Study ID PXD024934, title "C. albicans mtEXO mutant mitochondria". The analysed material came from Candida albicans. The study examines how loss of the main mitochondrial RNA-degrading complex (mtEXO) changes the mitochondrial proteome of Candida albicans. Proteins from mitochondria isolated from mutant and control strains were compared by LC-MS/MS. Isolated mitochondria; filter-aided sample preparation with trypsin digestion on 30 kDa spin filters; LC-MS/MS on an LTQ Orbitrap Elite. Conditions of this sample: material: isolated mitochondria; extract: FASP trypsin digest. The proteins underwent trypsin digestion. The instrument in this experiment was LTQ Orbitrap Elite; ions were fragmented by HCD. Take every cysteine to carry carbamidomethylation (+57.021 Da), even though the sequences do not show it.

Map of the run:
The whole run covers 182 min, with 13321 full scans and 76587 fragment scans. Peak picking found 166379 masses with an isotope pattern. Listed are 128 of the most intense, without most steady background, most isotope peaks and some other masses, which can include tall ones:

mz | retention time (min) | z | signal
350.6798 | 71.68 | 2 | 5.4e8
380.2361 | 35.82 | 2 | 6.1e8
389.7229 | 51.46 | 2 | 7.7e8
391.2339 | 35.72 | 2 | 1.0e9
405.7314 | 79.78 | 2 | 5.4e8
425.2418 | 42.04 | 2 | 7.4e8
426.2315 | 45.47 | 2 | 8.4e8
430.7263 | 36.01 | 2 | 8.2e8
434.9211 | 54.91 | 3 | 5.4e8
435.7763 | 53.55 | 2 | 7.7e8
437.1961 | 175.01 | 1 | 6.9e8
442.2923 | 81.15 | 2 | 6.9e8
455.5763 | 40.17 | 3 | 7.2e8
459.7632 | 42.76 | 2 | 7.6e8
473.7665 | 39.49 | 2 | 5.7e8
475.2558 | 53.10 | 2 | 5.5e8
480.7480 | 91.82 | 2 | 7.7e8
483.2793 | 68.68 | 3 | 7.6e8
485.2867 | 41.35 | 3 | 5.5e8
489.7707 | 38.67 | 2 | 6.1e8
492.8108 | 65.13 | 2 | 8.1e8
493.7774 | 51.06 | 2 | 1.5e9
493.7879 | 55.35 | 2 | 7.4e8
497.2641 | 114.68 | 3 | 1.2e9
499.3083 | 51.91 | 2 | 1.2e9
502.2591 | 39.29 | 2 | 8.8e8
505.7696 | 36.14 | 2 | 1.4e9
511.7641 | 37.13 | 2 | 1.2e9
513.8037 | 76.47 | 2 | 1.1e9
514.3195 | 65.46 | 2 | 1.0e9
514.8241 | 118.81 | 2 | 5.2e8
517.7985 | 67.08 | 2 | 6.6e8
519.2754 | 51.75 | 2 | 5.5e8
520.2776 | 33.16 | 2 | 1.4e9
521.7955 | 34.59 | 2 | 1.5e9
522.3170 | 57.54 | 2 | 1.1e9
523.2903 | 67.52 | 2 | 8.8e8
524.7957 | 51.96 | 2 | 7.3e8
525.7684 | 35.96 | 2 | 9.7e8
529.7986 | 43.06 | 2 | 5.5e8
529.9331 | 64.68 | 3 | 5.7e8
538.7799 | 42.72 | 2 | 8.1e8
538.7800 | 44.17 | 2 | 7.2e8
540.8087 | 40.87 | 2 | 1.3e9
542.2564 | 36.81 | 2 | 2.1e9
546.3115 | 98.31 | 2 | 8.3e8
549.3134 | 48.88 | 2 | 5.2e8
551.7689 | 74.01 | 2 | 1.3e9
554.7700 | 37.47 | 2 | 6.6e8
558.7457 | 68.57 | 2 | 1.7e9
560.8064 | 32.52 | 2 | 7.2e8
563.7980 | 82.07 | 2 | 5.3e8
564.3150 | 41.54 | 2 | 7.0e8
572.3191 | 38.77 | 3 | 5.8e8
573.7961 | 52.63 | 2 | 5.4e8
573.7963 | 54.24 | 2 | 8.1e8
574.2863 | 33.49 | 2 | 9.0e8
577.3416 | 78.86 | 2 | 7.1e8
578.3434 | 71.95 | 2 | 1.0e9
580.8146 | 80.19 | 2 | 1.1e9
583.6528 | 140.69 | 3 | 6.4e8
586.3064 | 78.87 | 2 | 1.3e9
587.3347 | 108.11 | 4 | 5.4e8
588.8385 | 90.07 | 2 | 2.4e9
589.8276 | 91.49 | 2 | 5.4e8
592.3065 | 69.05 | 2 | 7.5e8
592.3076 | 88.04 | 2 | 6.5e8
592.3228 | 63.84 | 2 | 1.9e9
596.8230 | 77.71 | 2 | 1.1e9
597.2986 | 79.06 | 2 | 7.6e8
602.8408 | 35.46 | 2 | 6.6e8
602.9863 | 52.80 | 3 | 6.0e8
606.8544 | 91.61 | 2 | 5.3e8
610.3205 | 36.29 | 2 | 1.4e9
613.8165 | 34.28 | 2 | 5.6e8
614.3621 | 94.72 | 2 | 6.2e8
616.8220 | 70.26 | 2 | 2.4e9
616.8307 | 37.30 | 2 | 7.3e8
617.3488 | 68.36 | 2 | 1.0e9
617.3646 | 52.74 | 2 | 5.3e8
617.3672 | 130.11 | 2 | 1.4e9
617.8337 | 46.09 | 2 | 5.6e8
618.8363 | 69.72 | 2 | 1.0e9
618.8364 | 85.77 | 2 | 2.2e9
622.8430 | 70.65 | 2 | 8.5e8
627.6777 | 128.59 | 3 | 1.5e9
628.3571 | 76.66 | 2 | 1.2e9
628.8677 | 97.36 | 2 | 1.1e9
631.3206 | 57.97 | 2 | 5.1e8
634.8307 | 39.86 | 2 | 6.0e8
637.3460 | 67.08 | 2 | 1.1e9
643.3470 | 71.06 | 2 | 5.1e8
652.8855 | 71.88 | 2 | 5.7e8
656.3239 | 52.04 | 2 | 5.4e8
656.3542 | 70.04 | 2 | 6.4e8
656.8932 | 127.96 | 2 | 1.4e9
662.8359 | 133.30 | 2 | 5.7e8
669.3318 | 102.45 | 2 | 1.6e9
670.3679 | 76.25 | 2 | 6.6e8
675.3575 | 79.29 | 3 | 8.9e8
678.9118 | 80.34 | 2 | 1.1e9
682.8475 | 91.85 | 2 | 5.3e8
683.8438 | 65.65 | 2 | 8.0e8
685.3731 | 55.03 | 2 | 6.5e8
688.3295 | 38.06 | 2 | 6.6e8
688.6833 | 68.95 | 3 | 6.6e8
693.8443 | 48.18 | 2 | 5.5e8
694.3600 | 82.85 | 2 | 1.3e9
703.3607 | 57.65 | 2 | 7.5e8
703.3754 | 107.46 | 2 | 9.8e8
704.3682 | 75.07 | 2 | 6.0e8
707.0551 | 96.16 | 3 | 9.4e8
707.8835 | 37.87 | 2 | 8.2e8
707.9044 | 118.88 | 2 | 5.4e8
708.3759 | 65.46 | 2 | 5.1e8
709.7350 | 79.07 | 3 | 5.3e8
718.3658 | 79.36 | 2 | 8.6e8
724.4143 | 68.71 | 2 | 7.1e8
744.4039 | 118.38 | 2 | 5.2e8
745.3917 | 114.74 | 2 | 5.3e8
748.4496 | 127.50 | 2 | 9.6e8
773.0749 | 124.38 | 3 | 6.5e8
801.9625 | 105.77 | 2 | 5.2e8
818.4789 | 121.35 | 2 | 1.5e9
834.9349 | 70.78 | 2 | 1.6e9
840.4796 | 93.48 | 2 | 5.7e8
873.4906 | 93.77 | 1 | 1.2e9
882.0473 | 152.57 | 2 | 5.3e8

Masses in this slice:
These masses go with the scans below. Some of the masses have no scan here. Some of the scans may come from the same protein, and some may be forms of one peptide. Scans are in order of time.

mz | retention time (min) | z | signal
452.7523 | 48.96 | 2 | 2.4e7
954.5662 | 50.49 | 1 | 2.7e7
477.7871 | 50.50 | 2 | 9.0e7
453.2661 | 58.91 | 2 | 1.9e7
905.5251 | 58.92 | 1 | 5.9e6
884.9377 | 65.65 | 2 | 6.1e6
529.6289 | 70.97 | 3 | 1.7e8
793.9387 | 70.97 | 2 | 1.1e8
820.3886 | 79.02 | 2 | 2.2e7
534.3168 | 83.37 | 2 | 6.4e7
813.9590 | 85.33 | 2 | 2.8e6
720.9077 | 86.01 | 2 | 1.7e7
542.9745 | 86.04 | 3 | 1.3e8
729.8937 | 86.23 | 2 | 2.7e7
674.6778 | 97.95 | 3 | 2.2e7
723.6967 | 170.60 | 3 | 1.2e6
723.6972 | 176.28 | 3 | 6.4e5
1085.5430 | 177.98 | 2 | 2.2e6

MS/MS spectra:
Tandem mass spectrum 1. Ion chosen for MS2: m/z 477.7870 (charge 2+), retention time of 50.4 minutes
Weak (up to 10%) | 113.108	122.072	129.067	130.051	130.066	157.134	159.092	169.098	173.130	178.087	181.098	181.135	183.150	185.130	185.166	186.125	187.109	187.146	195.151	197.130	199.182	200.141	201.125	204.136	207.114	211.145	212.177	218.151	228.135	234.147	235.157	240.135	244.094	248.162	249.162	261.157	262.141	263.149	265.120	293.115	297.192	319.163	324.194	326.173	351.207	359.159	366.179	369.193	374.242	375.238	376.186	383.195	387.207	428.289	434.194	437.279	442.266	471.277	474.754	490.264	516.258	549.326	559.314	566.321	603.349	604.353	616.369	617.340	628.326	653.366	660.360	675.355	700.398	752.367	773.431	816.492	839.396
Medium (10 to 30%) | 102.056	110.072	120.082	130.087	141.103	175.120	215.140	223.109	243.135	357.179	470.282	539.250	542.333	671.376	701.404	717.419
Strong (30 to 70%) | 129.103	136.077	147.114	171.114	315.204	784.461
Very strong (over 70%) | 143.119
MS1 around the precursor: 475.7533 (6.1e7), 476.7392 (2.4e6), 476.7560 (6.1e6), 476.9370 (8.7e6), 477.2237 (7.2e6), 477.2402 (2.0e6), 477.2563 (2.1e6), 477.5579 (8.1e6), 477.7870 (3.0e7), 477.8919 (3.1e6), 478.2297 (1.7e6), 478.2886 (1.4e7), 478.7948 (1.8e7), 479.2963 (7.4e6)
Top hit: AVLENLPAK
Chance of being right: 0.99
From: homoisocitrate dehydrogenase (LYS12, Q5A9D9)
Annotated peaks:
102.056 → E immonium
129.103 → y1-H2O
130.087 → y1-NH3
143.119 → a2
147.114 → y1
171.114 → b2
200.141 → y2-H2O
201.125 → y2-NH3
218.151 → y2
297.192 → y3-H2O
315.204 → y3
357.179 → int LEN
428.289 → y4
442.266 → y8^2
542.333 → y5
653.366 → y6-H2O
671.376 → y6
784.461 → y7

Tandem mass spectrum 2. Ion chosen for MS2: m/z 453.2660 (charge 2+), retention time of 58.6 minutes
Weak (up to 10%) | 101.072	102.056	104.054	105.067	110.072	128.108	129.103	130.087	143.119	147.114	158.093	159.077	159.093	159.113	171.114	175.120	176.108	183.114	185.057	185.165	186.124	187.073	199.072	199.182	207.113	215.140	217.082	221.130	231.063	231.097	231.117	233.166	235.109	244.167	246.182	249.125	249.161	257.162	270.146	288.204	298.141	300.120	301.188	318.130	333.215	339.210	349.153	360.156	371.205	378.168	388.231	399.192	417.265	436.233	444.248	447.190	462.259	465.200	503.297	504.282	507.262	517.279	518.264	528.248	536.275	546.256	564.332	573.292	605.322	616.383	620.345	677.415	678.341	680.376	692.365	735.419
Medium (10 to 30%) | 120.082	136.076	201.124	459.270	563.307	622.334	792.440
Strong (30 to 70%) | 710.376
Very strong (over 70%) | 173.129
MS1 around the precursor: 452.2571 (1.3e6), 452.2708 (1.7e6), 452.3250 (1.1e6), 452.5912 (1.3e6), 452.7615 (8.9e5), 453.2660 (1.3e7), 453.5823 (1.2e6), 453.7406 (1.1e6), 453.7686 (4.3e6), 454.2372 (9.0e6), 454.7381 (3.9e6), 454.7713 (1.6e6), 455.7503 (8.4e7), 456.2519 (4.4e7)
Top hit: LGLYANVR
Chance of being right: 0.99
From: homoisocitrate dehydrogenase (LYS12, Q5A9D9)
Annotated peaks:
136.076 → Y immonium
143.119 → a2
158.093 → y1-NH3
171.114 → b2
175.120 → y1
257.162 → y2-NH3
371.205 → y3-NH3
388.231 → y3
459.270 → y4
622.334 → y5
735.419 → y6
792.440 → y7

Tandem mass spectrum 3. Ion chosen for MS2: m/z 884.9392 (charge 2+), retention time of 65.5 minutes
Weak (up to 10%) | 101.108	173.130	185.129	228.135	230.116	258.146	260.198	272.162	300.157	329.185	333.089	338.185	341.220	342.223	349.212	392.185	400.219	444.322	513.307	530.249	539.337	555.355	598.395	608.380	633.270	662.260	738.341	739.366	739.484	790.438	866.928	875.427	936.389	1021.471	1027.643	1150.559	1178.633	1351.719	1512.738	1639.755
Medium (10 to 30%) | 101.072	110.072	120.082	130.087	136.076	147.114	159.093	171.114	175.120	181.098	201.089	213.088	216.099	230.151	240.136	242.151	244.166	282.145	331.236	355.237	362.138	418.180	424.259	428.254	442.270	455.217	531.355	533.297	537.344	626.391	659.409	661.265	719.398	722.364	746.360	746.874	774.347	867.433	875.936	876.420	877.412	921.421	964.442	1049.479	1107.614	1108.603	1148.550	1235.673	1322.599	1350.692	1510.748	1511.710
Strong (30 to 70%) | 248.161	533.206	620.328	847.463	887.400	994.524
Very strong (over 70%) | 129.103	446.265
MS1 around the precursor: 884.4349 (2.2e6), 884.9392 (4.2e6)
Top hit: KECDGALFGAVSSPTTK as its M+1 isotope
Chance of being right: 0.99
From: homoisocitrate dehydrogenase (LYS12, Q5A9D9)
Annotated peaks:
101.108 → a1
120.082 → F immonium
129.103 → y1-H2O
130.087 → y1-NH3
147.114 → y1
171.114 → int AV
185.129 → int AL
228.135 → int GAV
230.151 → a2
240.136 → b2-H2O
242.151 → int GAL
248.161 → y2
258.146 → b2
282.145 → int PTT-H2O
300.157 → int PTT
333.089 → int CDG
349.212 → y3
418.180 → b3
428.254 → y4-H2O
446.265 → y4
533.206 → b4
533.297 → y5
620.328 → y6
633.270 → a6
661.265 → b6
719.398 → y7
746.360 → a7
746.874 → y15-H2O^2
774.347 → b7
790.438 → y8
847.463 → y9
875.427 → p-H2O^2
875.936 → p-NH3^2
921.421 → b8
994.524 → y10
1049.479 → b10
1107.614 → y11
1148.550 → b11
1178.633 → y12
1235.673 → y13
1322.599 → b13
1350.692 → y14
1510.748 → y15
1639.755 → y16

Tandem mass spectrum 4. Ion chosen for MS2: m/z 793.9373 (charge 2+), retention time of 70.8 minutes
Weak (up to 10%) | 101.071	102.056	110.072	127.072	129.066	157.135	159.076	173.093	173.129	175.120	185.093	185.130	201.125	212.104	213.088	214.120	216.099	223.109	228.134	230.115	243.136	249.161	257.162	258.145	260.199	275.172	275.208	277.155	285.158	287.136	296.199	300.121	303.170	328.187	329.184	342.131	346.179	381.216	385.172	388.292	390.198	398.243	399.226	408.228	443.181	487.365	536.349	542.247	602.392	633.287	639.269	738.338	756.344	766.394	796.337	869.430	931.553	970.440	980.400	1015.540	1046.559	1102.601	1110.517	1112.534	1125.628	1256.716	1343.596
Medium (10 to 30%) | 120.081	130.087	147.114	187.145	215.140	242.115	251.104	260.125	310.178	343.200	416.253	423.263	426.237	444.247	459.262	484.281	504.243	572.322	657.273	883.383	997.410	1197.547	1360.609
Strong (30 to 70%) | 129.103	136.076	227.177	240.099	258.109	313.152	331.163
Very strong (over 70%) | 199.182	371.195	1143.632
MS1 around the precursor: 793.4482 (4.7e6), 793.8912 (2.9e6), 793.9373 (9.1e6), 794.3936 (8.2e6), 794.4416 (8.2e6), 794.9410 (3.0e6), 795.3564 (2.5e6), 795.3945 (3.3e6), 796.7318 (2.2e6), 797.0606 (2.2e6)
Top hit: TGTALPDETVDVLKK
Chance of being right: 0.99
From: homoisocitrate dehydrogenase (LYS12, Q5A9D9)
Annotated peaks:
102.056 → E immonium
129.103 → y1-H2O
130.087 → y1-NH3
147.114 → y1
159.076 → b2
212.104 → int GTA-H2O
230.115 → int GTA
242.115 → b3-H2O
260.125 → b3
275.208 → y2
303.170 → a4
313.152 → b4-H2O
328.187 → int DVL
331.163 → b4
342.131 → int PDE
343.200 → int GTAL
388.292 → y3
416.253 → a5
426.237 → b5-H2O
443.181 → int PDET
444.247 → b5
487.365 → y4
542.247 → int PDETV
572.322 → y10^2
602.392 → y5
657.273 → int PDETVD
931.553 → y8
1125.628 → y10-H2O
1143.632 → y10
1256.716 → y11
Probably mixed in: IIYSLNSYENDQK (2+), giving b2 227.177, y2 275.172, y3 390.198, y4 504.243, y5 633.287, y7 883.383, y9 1110.517, y10 1197.547, y11 1360.609

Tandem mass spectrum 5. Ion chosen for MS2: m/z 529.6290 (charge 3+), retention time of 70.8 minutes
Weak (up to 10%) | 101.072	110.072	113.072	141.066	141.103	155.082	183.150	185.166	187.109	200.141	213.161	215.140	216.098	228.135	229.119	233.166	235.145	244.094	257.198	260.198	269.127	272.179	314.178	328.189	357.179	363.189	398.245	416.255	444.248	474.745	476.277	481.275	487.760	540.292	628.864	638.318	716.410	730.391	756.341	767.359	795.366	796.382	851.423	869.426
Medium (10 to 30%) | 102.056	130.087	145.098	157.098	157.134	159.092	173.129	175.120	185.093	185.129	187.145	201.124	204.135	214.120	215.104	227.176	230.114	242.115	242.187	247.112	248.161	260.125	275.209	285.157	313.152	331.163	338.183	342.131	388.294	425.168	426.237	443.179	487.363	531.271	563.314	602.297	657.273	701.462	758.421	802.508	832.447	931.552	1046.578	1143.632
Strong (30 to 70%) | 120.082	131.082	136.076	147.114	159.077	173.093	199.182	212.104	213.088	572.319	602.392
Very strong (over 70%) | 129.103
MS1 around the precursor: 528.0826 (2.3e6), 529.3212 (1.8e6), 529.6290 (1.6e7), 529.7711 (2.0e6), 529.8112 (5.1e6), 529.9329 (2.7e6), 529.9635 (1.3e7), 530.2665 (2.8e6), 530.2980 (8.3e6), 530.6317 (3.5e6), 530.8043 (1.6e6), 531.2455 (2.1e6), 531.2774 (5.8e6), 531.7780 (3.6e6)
Same neutral mass as scan 4, at another charge and at about the same time. Recurring here: that scan's y1, y2, y3, y4, y5, y8, y10 and y10^2.
Top hit: TGTALPDETVDVLKK
Chance of being right: 0.99
From: homoisocitrate dehydrogenase (LYS12, Q5A9D9)
Annotated peaks:
102.056 → E immonium
129.103 → y1-H2O
130.087 → y1-NH3
131.082 → a2
141.066 → b2-H2O
147.114 → y1
159.077 → b2
212.104 → int GTA-H2O
230.114 → int GTA
242.115 → b3-H2O
257.198 → y2-H2O
260.125 → b3
275.209 → y2
313.152 → b4-H2O
328.189 → int DVL
331.163 → b4
342.131 → int PDE
388.294 → y3
416.255 → a5
426.237 → b5-H2O
443.179 → int PDET
444.248 → b5
487.363 → y4
563.314 → y10-H2O^2
572.319 → y10^2
602.392 → y5
628.864 → y11^2
638.318 → b7-H2O
657.273 → int PDETVD
701.462 → y6
767.359 → b8-H2O
802.508 → y7
931.552 → y8
1046.578 → y9
1143.632 → y10

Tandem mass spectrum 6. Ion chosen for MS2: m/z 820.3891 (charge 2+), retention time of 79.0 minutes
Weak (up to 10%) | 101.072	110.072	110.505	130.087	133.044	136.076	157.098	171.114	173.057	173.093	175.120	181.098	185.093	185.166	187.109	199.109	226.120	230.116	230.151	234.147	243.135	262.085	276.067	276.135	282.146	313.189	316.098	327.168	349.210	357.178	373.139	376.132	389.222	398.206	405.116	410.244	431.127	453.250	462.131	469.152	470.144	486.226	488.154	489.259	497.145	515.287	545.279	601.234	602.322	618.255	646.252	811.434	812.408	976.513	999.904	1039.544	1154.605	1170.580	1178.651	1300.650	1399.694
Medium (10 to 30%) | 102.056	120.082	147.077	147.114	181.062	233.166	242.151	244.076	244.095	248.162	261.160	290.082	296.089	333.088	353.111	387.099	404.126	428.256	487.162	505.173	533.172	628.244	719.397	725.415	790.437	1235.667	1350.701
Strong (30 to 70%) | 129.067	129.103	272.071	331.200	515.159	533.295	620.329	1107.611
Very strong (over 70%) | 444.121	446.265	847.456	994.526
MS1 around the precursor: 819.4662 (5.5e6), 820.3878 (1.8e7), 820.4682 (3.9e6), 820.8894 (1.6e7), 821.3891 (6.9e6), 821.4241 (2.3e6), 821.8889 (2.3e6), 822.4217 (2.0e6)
Top hit: ECDGALFGAVSSPTTK
Chance of being right: 0.99
From: homoisocitrate dehydrogenase (LYS12, Q5A9D9)
Annotated peaks:
101.072 → int GA-CO
102.056 → a1
120.082 → F immonium
129.067 → int GA
129.103 → y1-H2O
130.087 → y1-NH3
133.044 → C(cam) immonium
147.114 → y1
157.098 → int SP-CO
171.114 → int AV
173.057 → int DG
181.098 → int PT-H2O
185.093 → int SP
187.109 → int VS
199.109 → int PT
230.151 → y2-H2O
233.166 → int LF-CO
242.151 → int GAL
244.095 → int DGA
248.162 → y2
261.160 → int LF
262.085 → a2
272.071 → b2-H2O
276.067 → int CD
276.135 → int FGA
290.082 → b2
331.200 → y3-H2O
333.088 → int CDG
349.210 → y3
357.178 → int DGAL
387.099 → b3-H2O
389.222 → int GALF
404.126 → int CDGA
428.256 → y4-H2O
444.121 → b4-H2O
446.265 → y4
462.131 → b4
505.173 → a5
515.159 → b5-H2O
515.287 → y5-H2O
533.172 → b5
533.295 → y5
602.322 → y6-H2O
618.255 → a6
620.329 → y6
628.244 → b6-H2O
646.252 → b6
719.397 → y7
790.437 → y8
847.456 → y9
976.513 → y10-H2O
994.526 → y10
1107.611 → y11
1178.651 → y12
1235.667 → y13
1350.701 → y14

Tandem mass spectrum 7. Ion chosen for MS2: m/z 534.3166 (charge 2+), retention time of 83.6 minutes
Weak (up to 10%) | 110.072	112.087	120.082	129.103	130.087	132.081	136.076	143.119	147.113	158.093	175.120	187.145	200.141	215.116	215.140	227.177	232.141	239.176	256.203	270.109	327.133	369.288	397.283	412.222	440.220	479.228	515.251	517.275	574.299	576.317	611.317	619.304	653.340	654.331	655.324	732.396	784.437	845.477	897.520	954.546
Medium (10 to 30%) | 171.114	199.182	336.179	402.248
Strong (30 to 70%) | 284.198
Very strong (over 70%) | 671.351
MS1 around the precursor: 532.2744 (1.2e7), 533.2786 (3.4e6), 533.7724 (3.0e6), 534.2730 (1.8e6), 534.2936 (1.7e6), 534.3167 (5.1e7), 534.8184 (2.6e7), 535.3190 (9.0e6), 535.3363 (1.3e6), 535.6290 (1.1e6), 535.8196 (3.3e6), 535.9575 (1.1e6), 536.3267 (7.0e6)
Top hit: IGLIPGDGIGR
Chance of being right: 0.99
From: homoisocitrate dehydrogenase (LYS12, Q5A9D9)
Annotated peaks:
112.087 → R-NH3 immonium
143.119 → a2
158.093 → y1-NH3
171.114 → b2
175.120 → y1
199.182 → int LI-CO
215.116 → y2-NH3
227.177 → int LI
232.141 → y2
256.203 → a3
270.109 → int PGD
284.198 → b3
327.133 → int PGDG
336.179 → y7^2
369.288 → a4
397.283 → b4
402.248 → y4
517.275 → y5
574.299 → y6
653.340 → y7-H2O
671.351 → y7
784.437 → y8
897.520 → y9
954.546 → y10

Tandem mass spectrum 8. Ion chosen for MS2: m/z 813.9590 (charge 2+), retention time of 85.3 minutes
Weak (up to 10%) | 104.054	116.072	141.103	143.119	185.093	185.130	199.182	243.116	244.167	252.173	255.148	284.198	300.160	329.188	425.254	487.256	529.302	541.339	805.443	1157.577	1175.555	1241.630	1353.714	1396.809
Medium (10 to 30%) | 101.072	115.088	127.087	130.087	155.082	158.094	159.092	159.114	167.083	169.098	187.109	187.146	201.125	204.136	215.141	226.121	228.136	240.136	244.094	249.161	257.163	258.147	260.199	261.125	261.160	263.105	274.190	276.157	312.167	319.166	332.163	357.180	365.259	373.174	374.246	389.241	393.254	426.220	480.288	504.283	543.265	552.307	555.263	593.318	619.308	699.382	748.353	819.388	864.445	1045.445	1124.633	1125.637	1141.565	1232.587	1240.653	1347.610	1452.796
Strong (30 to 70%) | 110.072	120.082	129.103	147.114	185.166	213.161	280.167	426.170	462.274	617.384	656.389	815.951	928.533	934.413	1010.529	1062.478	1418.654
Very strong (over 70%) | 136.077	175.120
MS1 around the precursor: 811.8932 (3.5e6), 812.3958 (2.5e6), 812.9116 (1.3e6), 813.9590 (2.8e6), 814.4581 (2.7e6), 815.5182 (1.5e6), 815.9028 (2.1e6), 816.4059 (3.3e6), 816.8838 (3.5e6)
Top hit: SVEGIGRPVDMVIVR
Chance of being right: 0.99
From: homoisocitrate dehydrogenase (LYS12, Q5A9D9)
Annotated peaks:
104.054 → M immonium
158.094 → y1-NH3
159.114 → a2
169.098 → b2-H2O
175.120 → y1
187.109 → b2
228.136 → int GIG
257.163 → y2-NH3
274.190 → y2
300.160 → int EGI
357.180 → int EGIG
373.174 → b4
617.384 → y5
656.389 → y12^2
699.382 → b7
805.443 → p-NH3^2
928.533 → y8
1010.529 → b10
1124.633 → y10-NH3
1125.637 → y10-NH3 isotope
1141.565 → b11
1240.653 → b12
1353.714 → b13
1452.796 → b14

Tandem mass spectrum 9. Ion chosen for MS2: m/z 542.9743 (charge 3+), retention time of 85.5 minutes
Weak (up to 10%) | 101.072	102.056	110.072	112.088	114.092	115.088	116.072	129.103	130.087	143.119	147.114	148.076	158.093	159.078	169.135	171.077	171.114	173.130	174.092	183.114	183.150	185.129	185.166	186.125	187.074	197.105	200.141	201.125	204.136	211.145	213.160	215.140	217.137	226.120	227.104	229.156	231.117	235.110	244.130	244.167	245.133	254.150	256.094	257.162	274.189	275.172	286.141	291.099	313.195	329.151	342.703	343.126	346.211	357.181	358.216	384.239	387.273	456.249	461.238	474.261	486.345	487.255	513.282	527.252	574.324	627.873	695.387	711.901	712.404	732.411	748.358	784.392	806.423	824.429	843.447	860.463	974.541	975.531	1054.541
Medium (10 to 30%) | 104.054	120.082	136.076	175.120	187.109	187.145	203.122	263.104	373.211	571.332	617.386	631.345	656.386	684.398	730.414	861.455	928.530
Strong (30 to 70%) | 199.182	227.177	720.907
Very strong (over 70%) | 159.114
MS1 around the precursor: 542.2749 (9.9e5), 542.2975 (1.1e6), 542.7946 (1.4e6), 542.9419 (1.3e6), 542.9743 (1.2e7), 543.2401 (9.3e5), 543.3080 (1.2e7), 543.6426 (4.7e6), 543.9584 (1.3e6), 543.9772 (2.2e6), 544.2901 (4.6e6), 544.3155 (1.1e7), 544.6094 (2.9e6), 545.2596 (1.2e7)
The same neutral mass as scan 8, in a different charge state and at about the same time. Recurring here: that scan's b2, y1, y2, y5, y8 and y12^2.
Top hit: SVEGIGRPVDMVIVR
Chance of being right: 0.99
From: homoisocitrate dehydrogenase (LYS12, Q5A9D9)
Annotated peaks:
102.056 → E immonium
104.054 → M immonium
112.088 → R-NH3 immonium
158.093 → y1-NH3
159.114 → a2
175.120 → y1
187.109 → b2
257.162 → y2-NH3
274.189 → y2
286.141 → int VEG
357.181 → int EGIG
384.239 → int GIGR
387.273 → y3
486.345 → y4
571.332 → y10^2
617.386 → y5
627.873 → y11^2
656.386 → y12^2
711.901 → y13-H2O^2
712.404 → y13-H2O^2 isotope
720.907 → y13^2
732.411 → y6
928.530 → y8

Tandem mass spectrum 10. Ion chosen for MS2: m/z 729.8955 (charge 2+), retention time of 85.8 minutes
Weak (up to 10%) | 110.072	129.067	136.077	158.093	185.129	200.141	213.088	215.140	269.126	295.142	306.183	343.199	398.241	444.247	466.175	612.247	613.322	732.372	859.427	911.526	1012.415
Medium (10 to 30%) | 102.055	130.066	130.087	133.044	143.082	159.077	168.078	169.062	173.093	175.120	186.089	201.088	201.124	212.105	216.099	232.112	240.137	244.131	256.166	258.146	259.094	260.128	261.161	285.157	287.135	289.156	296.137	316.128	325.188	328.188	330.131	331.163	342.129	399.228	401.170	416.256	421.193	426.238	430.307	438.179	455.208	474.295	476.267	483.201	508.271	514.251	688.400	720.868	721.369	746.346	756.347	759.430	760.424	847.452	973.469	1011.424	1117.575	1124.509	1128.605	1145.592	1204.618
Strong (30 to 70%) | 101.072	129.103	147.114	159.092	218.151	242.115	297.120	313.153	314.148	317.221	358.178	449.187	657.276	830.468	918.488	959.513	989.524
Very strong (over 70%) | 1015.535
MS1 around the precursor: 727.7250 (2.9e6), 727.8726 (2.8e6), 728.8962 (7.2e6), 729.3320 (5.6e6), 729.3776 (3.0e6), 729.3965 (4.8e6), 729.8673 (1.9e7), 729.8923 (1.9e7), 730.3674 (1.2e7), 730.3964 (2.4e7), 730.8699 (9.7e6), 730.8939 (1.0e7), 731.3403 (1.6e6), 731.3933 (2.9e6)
Compared with scan 4, the neutral mass is about 128.08 Da lighter. Recurring here: scan 4's b2, b3, b4, b5 and y1. Moved by the same mass, divided by the ion's charge: scan 4's y10 to 1015.535 (y9 here), y10^2 to 508.271 (y9^2 here).
Top hit: TGTALPDETVDVLK
Chance of being right: 0.99
From: homoisocitrate dehydrogenase (LYS12, Q5A9D9)
Annotated peaks:
102.055 → E immonium
129.103 → y1-H2O
130.087 → y1-NH3
147.114 → y1
159.077 → b2
242.115 → b3-H2O
260.128 → b3
313.153 → b4-H2O
328.188 → int DVL
331.163 → b4
342.129 → int PDE
343.199 → int GTAL
416.256 → a5
426.238 → b5-H2O
444.247 → b5
474.295 → y4
508.271 → y9^2
657.276 → int PDETVD
918.488 → y8
1015.535 → y9
Probably mixed in: QGQWEAAEEIVAK (2+), giving b2 186.089, y2 218.151, b3 314.148, y3 317.221, y4 430.307, y7 759.430, y8 830.468, y9 959.513, y10 1145.592

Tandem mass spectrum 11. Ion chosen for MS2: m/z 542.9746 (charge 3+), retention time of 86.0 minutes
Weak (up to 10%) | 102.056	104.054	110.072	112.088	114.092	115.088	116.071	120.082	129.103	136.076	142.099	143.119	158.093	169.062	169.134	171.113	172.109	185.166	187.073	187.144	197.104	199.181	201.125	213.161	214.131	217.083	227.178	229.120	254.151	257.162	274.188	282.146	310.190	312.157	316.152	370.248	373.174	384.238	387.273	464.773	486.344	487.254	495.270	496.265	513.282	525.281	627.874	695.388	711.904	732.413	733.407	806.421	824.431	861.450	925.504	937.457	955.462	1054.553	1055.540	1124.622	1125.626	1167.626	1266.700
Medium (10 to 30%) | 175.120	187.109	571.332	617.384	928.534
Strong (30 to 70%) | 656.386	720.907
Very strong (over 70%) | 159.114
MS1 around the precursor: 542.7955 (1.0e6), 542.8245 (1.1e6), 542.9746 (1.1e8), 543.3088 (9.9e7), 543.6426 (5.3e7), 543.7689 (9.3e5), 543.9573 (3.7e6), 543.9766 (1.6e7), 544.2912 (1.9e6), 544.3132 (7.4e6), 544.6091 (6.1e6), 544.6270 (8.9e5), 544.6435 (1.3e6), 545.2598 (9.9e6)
The same precursor as scan 9. Shared peaks include that scan's y4, y5, y6, y8, y10^2, y11^2, y12^2 and y13^2.
Top hit: SVEGIGRPVDMVIVR
Chance of being right: 0.99
From: homoisocitrate dehydrogenase (LYS12, Q5A9D9)
Annotated peaks:
102.056 → E immonium
104.054 → M immonium
112.088 → R-NH3 immonium
143.119 → int GI-CO
158.093 → y1-NH3
159.114 → a2
169.062 → int EG-H2O
171.113 → int GI
175.120 → y1
185.166 → int VI-CO
187.073 → int EG
187.109 → b2
201.125 → int VE-CO
213.161 → int VI
214.131 → int GR
229.120 → int VE
257.162 → y2-NH3
274.188 → y2
312.157 → int PVD
316.152 → b3
370.248 → y3-NH3
373.174 → b4
384.238 → int GIGR
387.273 → y3
464.773 → y8^2
486.344 → y4
571.332 → y10^2
617.384 → y5
627.874 → y11^2
656.386 → y12^2
711.904 → y13-H2O^2
720.907 → y13^2
732.413 → y6
928.534 → y8
1124.622 → y10-NH3
1125.626 → y10-NH3 isotope

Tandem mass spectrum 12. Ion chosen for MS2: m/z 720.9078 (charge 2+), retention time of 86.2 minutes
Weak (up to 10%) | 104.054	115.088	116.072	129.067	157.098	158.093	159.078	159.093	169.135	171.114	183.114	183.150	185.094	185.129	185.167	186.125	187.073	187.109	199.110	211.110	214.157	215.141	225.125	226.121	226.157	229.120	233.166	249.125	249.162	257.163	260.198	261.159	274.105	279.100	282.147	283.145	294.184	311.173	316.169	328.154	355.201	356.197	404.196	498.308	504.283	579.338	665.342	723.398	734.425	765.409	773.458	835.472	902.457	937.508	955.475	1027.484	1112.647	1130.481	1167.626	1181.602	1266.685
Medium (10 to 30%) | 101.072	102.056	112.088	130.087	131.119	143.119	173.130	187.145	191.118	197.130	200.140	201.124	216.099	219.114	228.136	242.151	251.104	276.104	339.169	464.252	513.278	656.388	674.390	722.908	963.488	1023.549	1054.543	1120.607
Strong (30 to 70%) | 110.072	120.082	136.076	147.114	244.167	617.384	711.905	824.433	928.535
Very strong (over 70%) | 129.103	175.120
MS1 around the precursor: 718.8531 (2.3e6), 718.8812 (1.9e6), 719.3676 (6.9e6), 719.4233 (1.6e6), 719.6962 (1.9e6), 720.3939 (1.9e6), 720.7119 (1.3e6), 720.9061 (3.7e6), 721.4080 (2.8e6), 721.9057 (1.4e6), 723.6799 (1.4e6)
Against scan 9, this peptide measures about 186.10 Da lighter. The two peak together, so the shorter may have broken off the longer in the ion source. Shared peaks include scan 9's y1, y5, y8 and y12^2.
Top hit: EGIGRPVDMVIVR
Chance of being right: 0.99
From: homoisocitrate dehydrogenase (LYS12, Q5A9D9)
Annotated peaks:
102.056 → a1
104.054 → M immonium
112.088 → R-NH3 immonium
158.093 → y1-NH3
159.078 → a2
175.120 → y1
187.073 → b2
228.136 → int GIG
257.163 → y2-NH3
282.147 → b3-H2O
339.169 → b4-H2O
513.278 → b5
617.384 → y5
656.388 → y12^2
711.905 → p-H2O^2
824.433 → b8
928.535 → y8
955.475 → b9
1054.543 → b10
1167.626 → b11
1266.685 → b12

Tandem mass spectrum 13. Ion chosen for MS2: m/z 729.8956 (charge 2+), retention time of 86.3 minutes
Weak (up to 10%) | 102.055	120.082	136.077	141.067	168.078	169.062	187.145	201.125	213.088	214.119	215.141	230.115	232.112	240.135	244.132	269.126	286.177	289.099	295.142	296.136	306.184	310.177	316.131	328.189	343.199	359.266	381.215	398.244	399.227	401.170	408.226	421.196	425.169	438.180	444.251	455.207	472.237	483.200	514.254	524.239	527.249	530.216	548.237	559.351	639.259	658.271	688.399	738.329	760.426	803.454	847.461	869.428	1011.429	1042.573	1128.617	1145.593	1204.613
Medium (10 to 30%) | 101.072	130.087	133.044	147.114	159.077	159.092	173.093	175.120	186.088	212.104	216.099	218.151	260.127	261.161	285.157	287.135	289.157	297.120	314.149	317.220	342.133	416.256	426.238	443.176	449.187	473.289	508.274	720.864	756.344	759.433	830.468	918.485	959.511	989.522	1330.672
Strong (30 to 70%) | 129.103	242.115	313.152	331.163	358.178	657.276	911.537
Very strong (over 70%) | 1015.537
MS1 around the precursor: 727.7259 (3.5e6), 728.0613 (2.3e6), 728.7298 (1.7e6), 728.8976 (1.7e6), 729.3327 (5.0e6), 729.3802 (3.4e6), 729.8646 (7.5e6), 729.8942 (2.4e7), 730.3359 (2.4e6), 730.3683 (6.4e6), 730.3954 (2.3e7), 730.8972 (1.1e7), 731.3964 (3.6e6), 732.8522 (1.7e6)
Same precursor as scan 10. Shared peaks include that scan's b2, b3, b4, b5, y1, y8, y9 and y9^2.
Top hit: TGTALPDETVDVLK
Chance of being right: 0.90
From: homoisocitrate dehydrogenase (LYS12, Q5A9D9)
Annotated peaks:
102.055 → E immonium
129.103 → y1-H2O
130.087 → y1-NH3
141.067 → b2-H2O
147.114 → y1
159.077 → b2
212.104 → int GTA-H2O
230.115 → int GTA
242.115 → b3-H2O
260.127 → b3
286.177 → int TAL
313.152 → b4-H2O
328.189 → int DVL
331.163 → b4
342.133 → int PDE
343.199 → int GTAL
359.266 → y3
426.238 → b5-H2O
444.251 → b5
508.274 → y9^2
657.276 → int PDETVD
803.454 → y7
918.485 → y8
1015.537 → y9
1128.617 → y10
Probably mixed in: QGQWEAAEEIVAK (2+), giving b2 186.088, y2 218.151, b3 314.149, y3 317.220, y5 559.351, y7 759.433, y8 830.468, y9 959.511, y10 1145.593, y12 1330.672

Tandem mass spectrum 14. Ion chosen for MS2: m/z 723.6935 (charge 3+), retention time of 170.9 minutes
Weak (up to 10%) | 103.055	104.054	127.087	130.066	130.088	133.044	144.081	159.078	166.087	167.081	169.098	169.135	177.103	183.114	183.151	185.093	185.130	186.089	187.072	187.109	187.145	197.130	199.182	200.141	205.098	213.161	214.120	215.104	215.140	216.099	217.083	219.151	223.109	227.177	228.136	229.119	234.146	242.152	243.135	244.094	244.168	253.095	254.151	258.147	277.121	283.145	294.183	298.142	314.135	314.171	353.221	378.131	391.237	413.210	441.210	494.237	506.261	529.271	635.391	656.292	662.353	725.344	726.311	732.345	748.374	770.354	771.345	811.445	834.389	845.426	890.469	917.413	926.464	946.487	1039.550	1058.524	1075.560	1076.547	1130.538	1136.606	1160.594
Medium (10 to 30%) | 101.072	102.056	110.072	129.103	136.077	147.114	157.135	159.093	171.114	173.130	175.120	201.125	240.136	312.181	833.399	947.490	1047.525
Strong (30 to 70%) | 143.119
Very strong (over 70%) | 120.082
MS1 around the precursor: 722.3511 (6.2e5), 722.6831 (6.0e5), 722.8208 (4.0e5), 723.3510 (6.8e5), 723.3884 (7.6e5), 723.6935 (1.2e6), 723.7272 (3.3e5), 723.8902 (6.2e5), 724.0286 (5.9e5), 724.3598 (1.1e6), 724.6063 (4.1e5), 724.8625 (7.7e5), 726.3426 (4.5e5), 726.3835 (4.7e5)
Top hit: HDLQFEFVNLDAGFELFK
Chance of being right: 0.99
From: homoisocitrate dehydrogenase (LYS12, Q5A9D9)
Annotated peaks:
101.072 → Q immonium
102.056 → E immonium
110.072 → H immonium
120.082 → F immonium
129.103 → y1-H2O
130.088 → y1-NH3
147.114 → y1
244.094 → int DAG
253.095 → b2
294.183 → y2
494.237 → b4
770.354 → b6
811.445 → y7
917.413 → b7
926.464 → y8
1039.550 → y9
1130.538 → b9
Probably mixed in: GISIQGEVGVDFPK (2+), giving b2 171.114, y2 244.168, b3 258.147, y3 391.237, y4 506.261, y6 662.353, y8 890.469, y9 947.490

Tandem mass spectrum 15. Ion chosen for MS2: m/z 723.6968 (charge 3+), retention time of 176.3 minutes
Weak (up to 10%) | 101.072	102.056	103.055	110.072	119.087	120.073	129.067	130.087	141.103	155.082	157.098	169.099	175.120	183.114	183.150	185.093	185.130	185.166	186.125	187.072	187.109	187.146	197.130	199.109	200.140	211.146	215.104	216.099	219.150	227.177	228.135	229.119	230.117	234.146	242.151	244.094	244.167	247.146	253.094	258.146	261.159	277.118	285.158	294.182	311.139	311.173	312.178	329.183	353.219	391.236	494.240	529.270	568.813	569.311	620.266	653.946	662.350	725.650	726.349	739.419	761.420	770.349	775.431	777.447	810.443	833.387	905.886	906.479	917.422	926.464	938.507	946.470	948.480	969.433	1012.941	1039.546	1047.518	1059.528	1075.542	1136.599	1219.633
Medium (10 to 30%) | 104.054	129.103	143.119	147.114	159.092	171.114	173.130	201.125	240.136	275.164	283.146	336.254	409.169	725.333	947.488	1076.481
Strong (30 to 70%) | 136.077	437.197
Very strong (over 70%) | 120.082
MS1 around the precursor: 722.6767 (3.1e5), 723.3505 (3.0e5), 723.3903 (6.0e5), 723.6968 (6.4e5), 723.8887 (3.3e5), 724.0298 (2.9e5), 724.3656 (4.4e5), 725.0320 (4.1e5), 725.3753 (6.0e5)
Same precursor as scan 14, but 5 min later. Recurring here: scan 14's b2, b4, b6, b7, y1, y2, y8 and y9.
Top hit: HDLQFEFVNLDAGFELFK
Chance of being right: 0.90
From: homoisocitrate dehydrogenase (LYS12, Q5A9D9)
Annotated peaks:
101.072 → Q immonium
102.056 → E immonium
110.072 → H immonium
120.082 → F immonium
129.103 → y1-H2O
130.087 → y1-NH3
147.114 → y1
244.094 → int DAG
253.094 → b2
294.182 → y2
494.240 → b4
770.349 → b6
917.422 → b7
926.464 → y8
1039.546 → y9
Probably mixed in: GISIQGEVGVDFPK (2+), giving b2 171.114, y2 244.167, b3 258.146, y3 391.236, y6 662.350, y7 761.420, y9 947.488, y10 1075.542

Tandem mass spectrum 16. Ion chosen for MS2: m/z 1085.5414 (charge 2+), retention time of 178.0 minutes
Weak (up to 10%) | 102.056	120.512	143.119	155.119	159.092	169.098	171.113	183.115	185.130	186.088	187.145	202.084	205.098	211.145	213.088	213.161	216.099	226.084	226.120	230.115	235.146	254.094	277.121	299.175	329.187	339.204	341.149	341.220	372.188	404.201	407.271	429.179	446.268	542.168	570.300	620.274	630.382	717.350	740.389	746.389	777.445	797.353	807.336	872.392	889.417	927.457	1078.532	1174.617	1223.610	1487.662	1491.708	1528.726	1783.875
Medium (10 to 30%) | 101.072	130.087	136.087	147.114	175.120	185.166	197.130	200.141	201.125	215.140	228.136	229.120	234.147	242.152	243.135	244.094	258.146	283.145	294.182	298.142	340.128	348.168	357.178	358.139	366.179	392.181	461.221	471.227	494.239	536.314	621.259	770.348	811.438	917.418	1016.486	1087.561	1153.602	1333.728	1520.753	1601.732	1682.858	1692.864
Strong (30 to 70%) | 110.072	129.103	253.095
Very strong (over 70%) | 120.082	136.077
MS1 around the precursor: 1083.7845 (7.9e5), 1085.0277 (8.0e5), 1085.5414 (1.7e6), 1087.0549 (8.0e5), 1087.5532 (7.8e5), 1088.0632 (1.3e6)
Top hit: HDLQFEFVNLDAGFELFK as its M+1 isotope
Chance of being right: 0.99
From: homoisocitrate dehydrogenase (LYS12, Q5A9D9)
Annotated peaks:
101.072 → Q immonium
102.056 → E immonium
110.072 → H immonium
120.082 → F immonium
129.103 → y1-H2O
130.087 → y1-NH3
147.114 → y1
244.094 → int DAG
253.095 → b2
294.182 → y2
348.168 → b3-H2O
357.178 → int DLQ
366.179 → b3
407.271 → y3
494.239 → b4
536.314 → y4
740.389 → y6
770.348 → b6
811.438 → y7
917.418 → b7
1016.486 → b8
1153.602 → y10

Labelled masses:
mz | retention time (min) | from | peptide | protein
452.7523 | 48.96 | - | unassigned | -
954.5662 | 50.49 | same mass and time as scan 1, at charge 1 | AVLENLPAK | LYS12
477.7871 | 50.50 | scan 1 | AVLENLPAK | LYS12
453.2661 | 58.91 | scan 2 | LGLYANVR | LYS12
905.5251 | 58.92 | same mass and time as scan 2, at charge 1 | LGLYANVR | LYS12
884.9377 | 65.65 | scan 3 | KECDGALFGAVSSPTTK as its M+1 isotope | LYS12
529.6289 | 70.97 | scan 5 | TGTALPDETVDVLKK | LYS12
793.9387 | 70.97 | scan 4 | TGTALPDETVDVLKK | LYS12
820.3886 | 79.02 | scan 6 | ECDGALFGAVSSPTTK | LYS12
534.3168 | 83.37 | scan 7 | IGLIPGDGIGR | LYS12
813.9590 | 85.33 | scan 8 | SVEGIGRPVDMVIVR | LYS12
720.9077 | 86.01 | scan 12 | EGIGRPVDMVIVR | LYS12
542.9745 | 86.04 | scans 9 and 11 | SVEGIGRPVDMVIVR | LYS12
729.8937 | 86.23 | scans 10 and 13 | TGTALPDETVDVLK | LYS12
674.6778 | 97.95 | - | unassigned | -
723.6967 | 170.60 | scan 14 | HDLQFEFVNLDAGFELFK | LYS12
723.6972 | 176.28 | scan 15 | HDLQFEFVNLDAGFELFK | LYS12
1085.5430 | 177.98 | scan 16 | HDLQFEFVNLDAGFELFK as its M+1 isotope | LYS12

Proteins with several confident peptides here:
- Scans 1, 2, 3, 4, 5, 6, 7, 8, 9, 10, 11, 12, 13, 14, 15 and 16: 10 peptides of homoisocitrate dehydrogenase (LYS12, Q5A9D9). These scans cover residues 24-34, 42-68, 70-100, 115-122 and 126-140 of its 376 residues.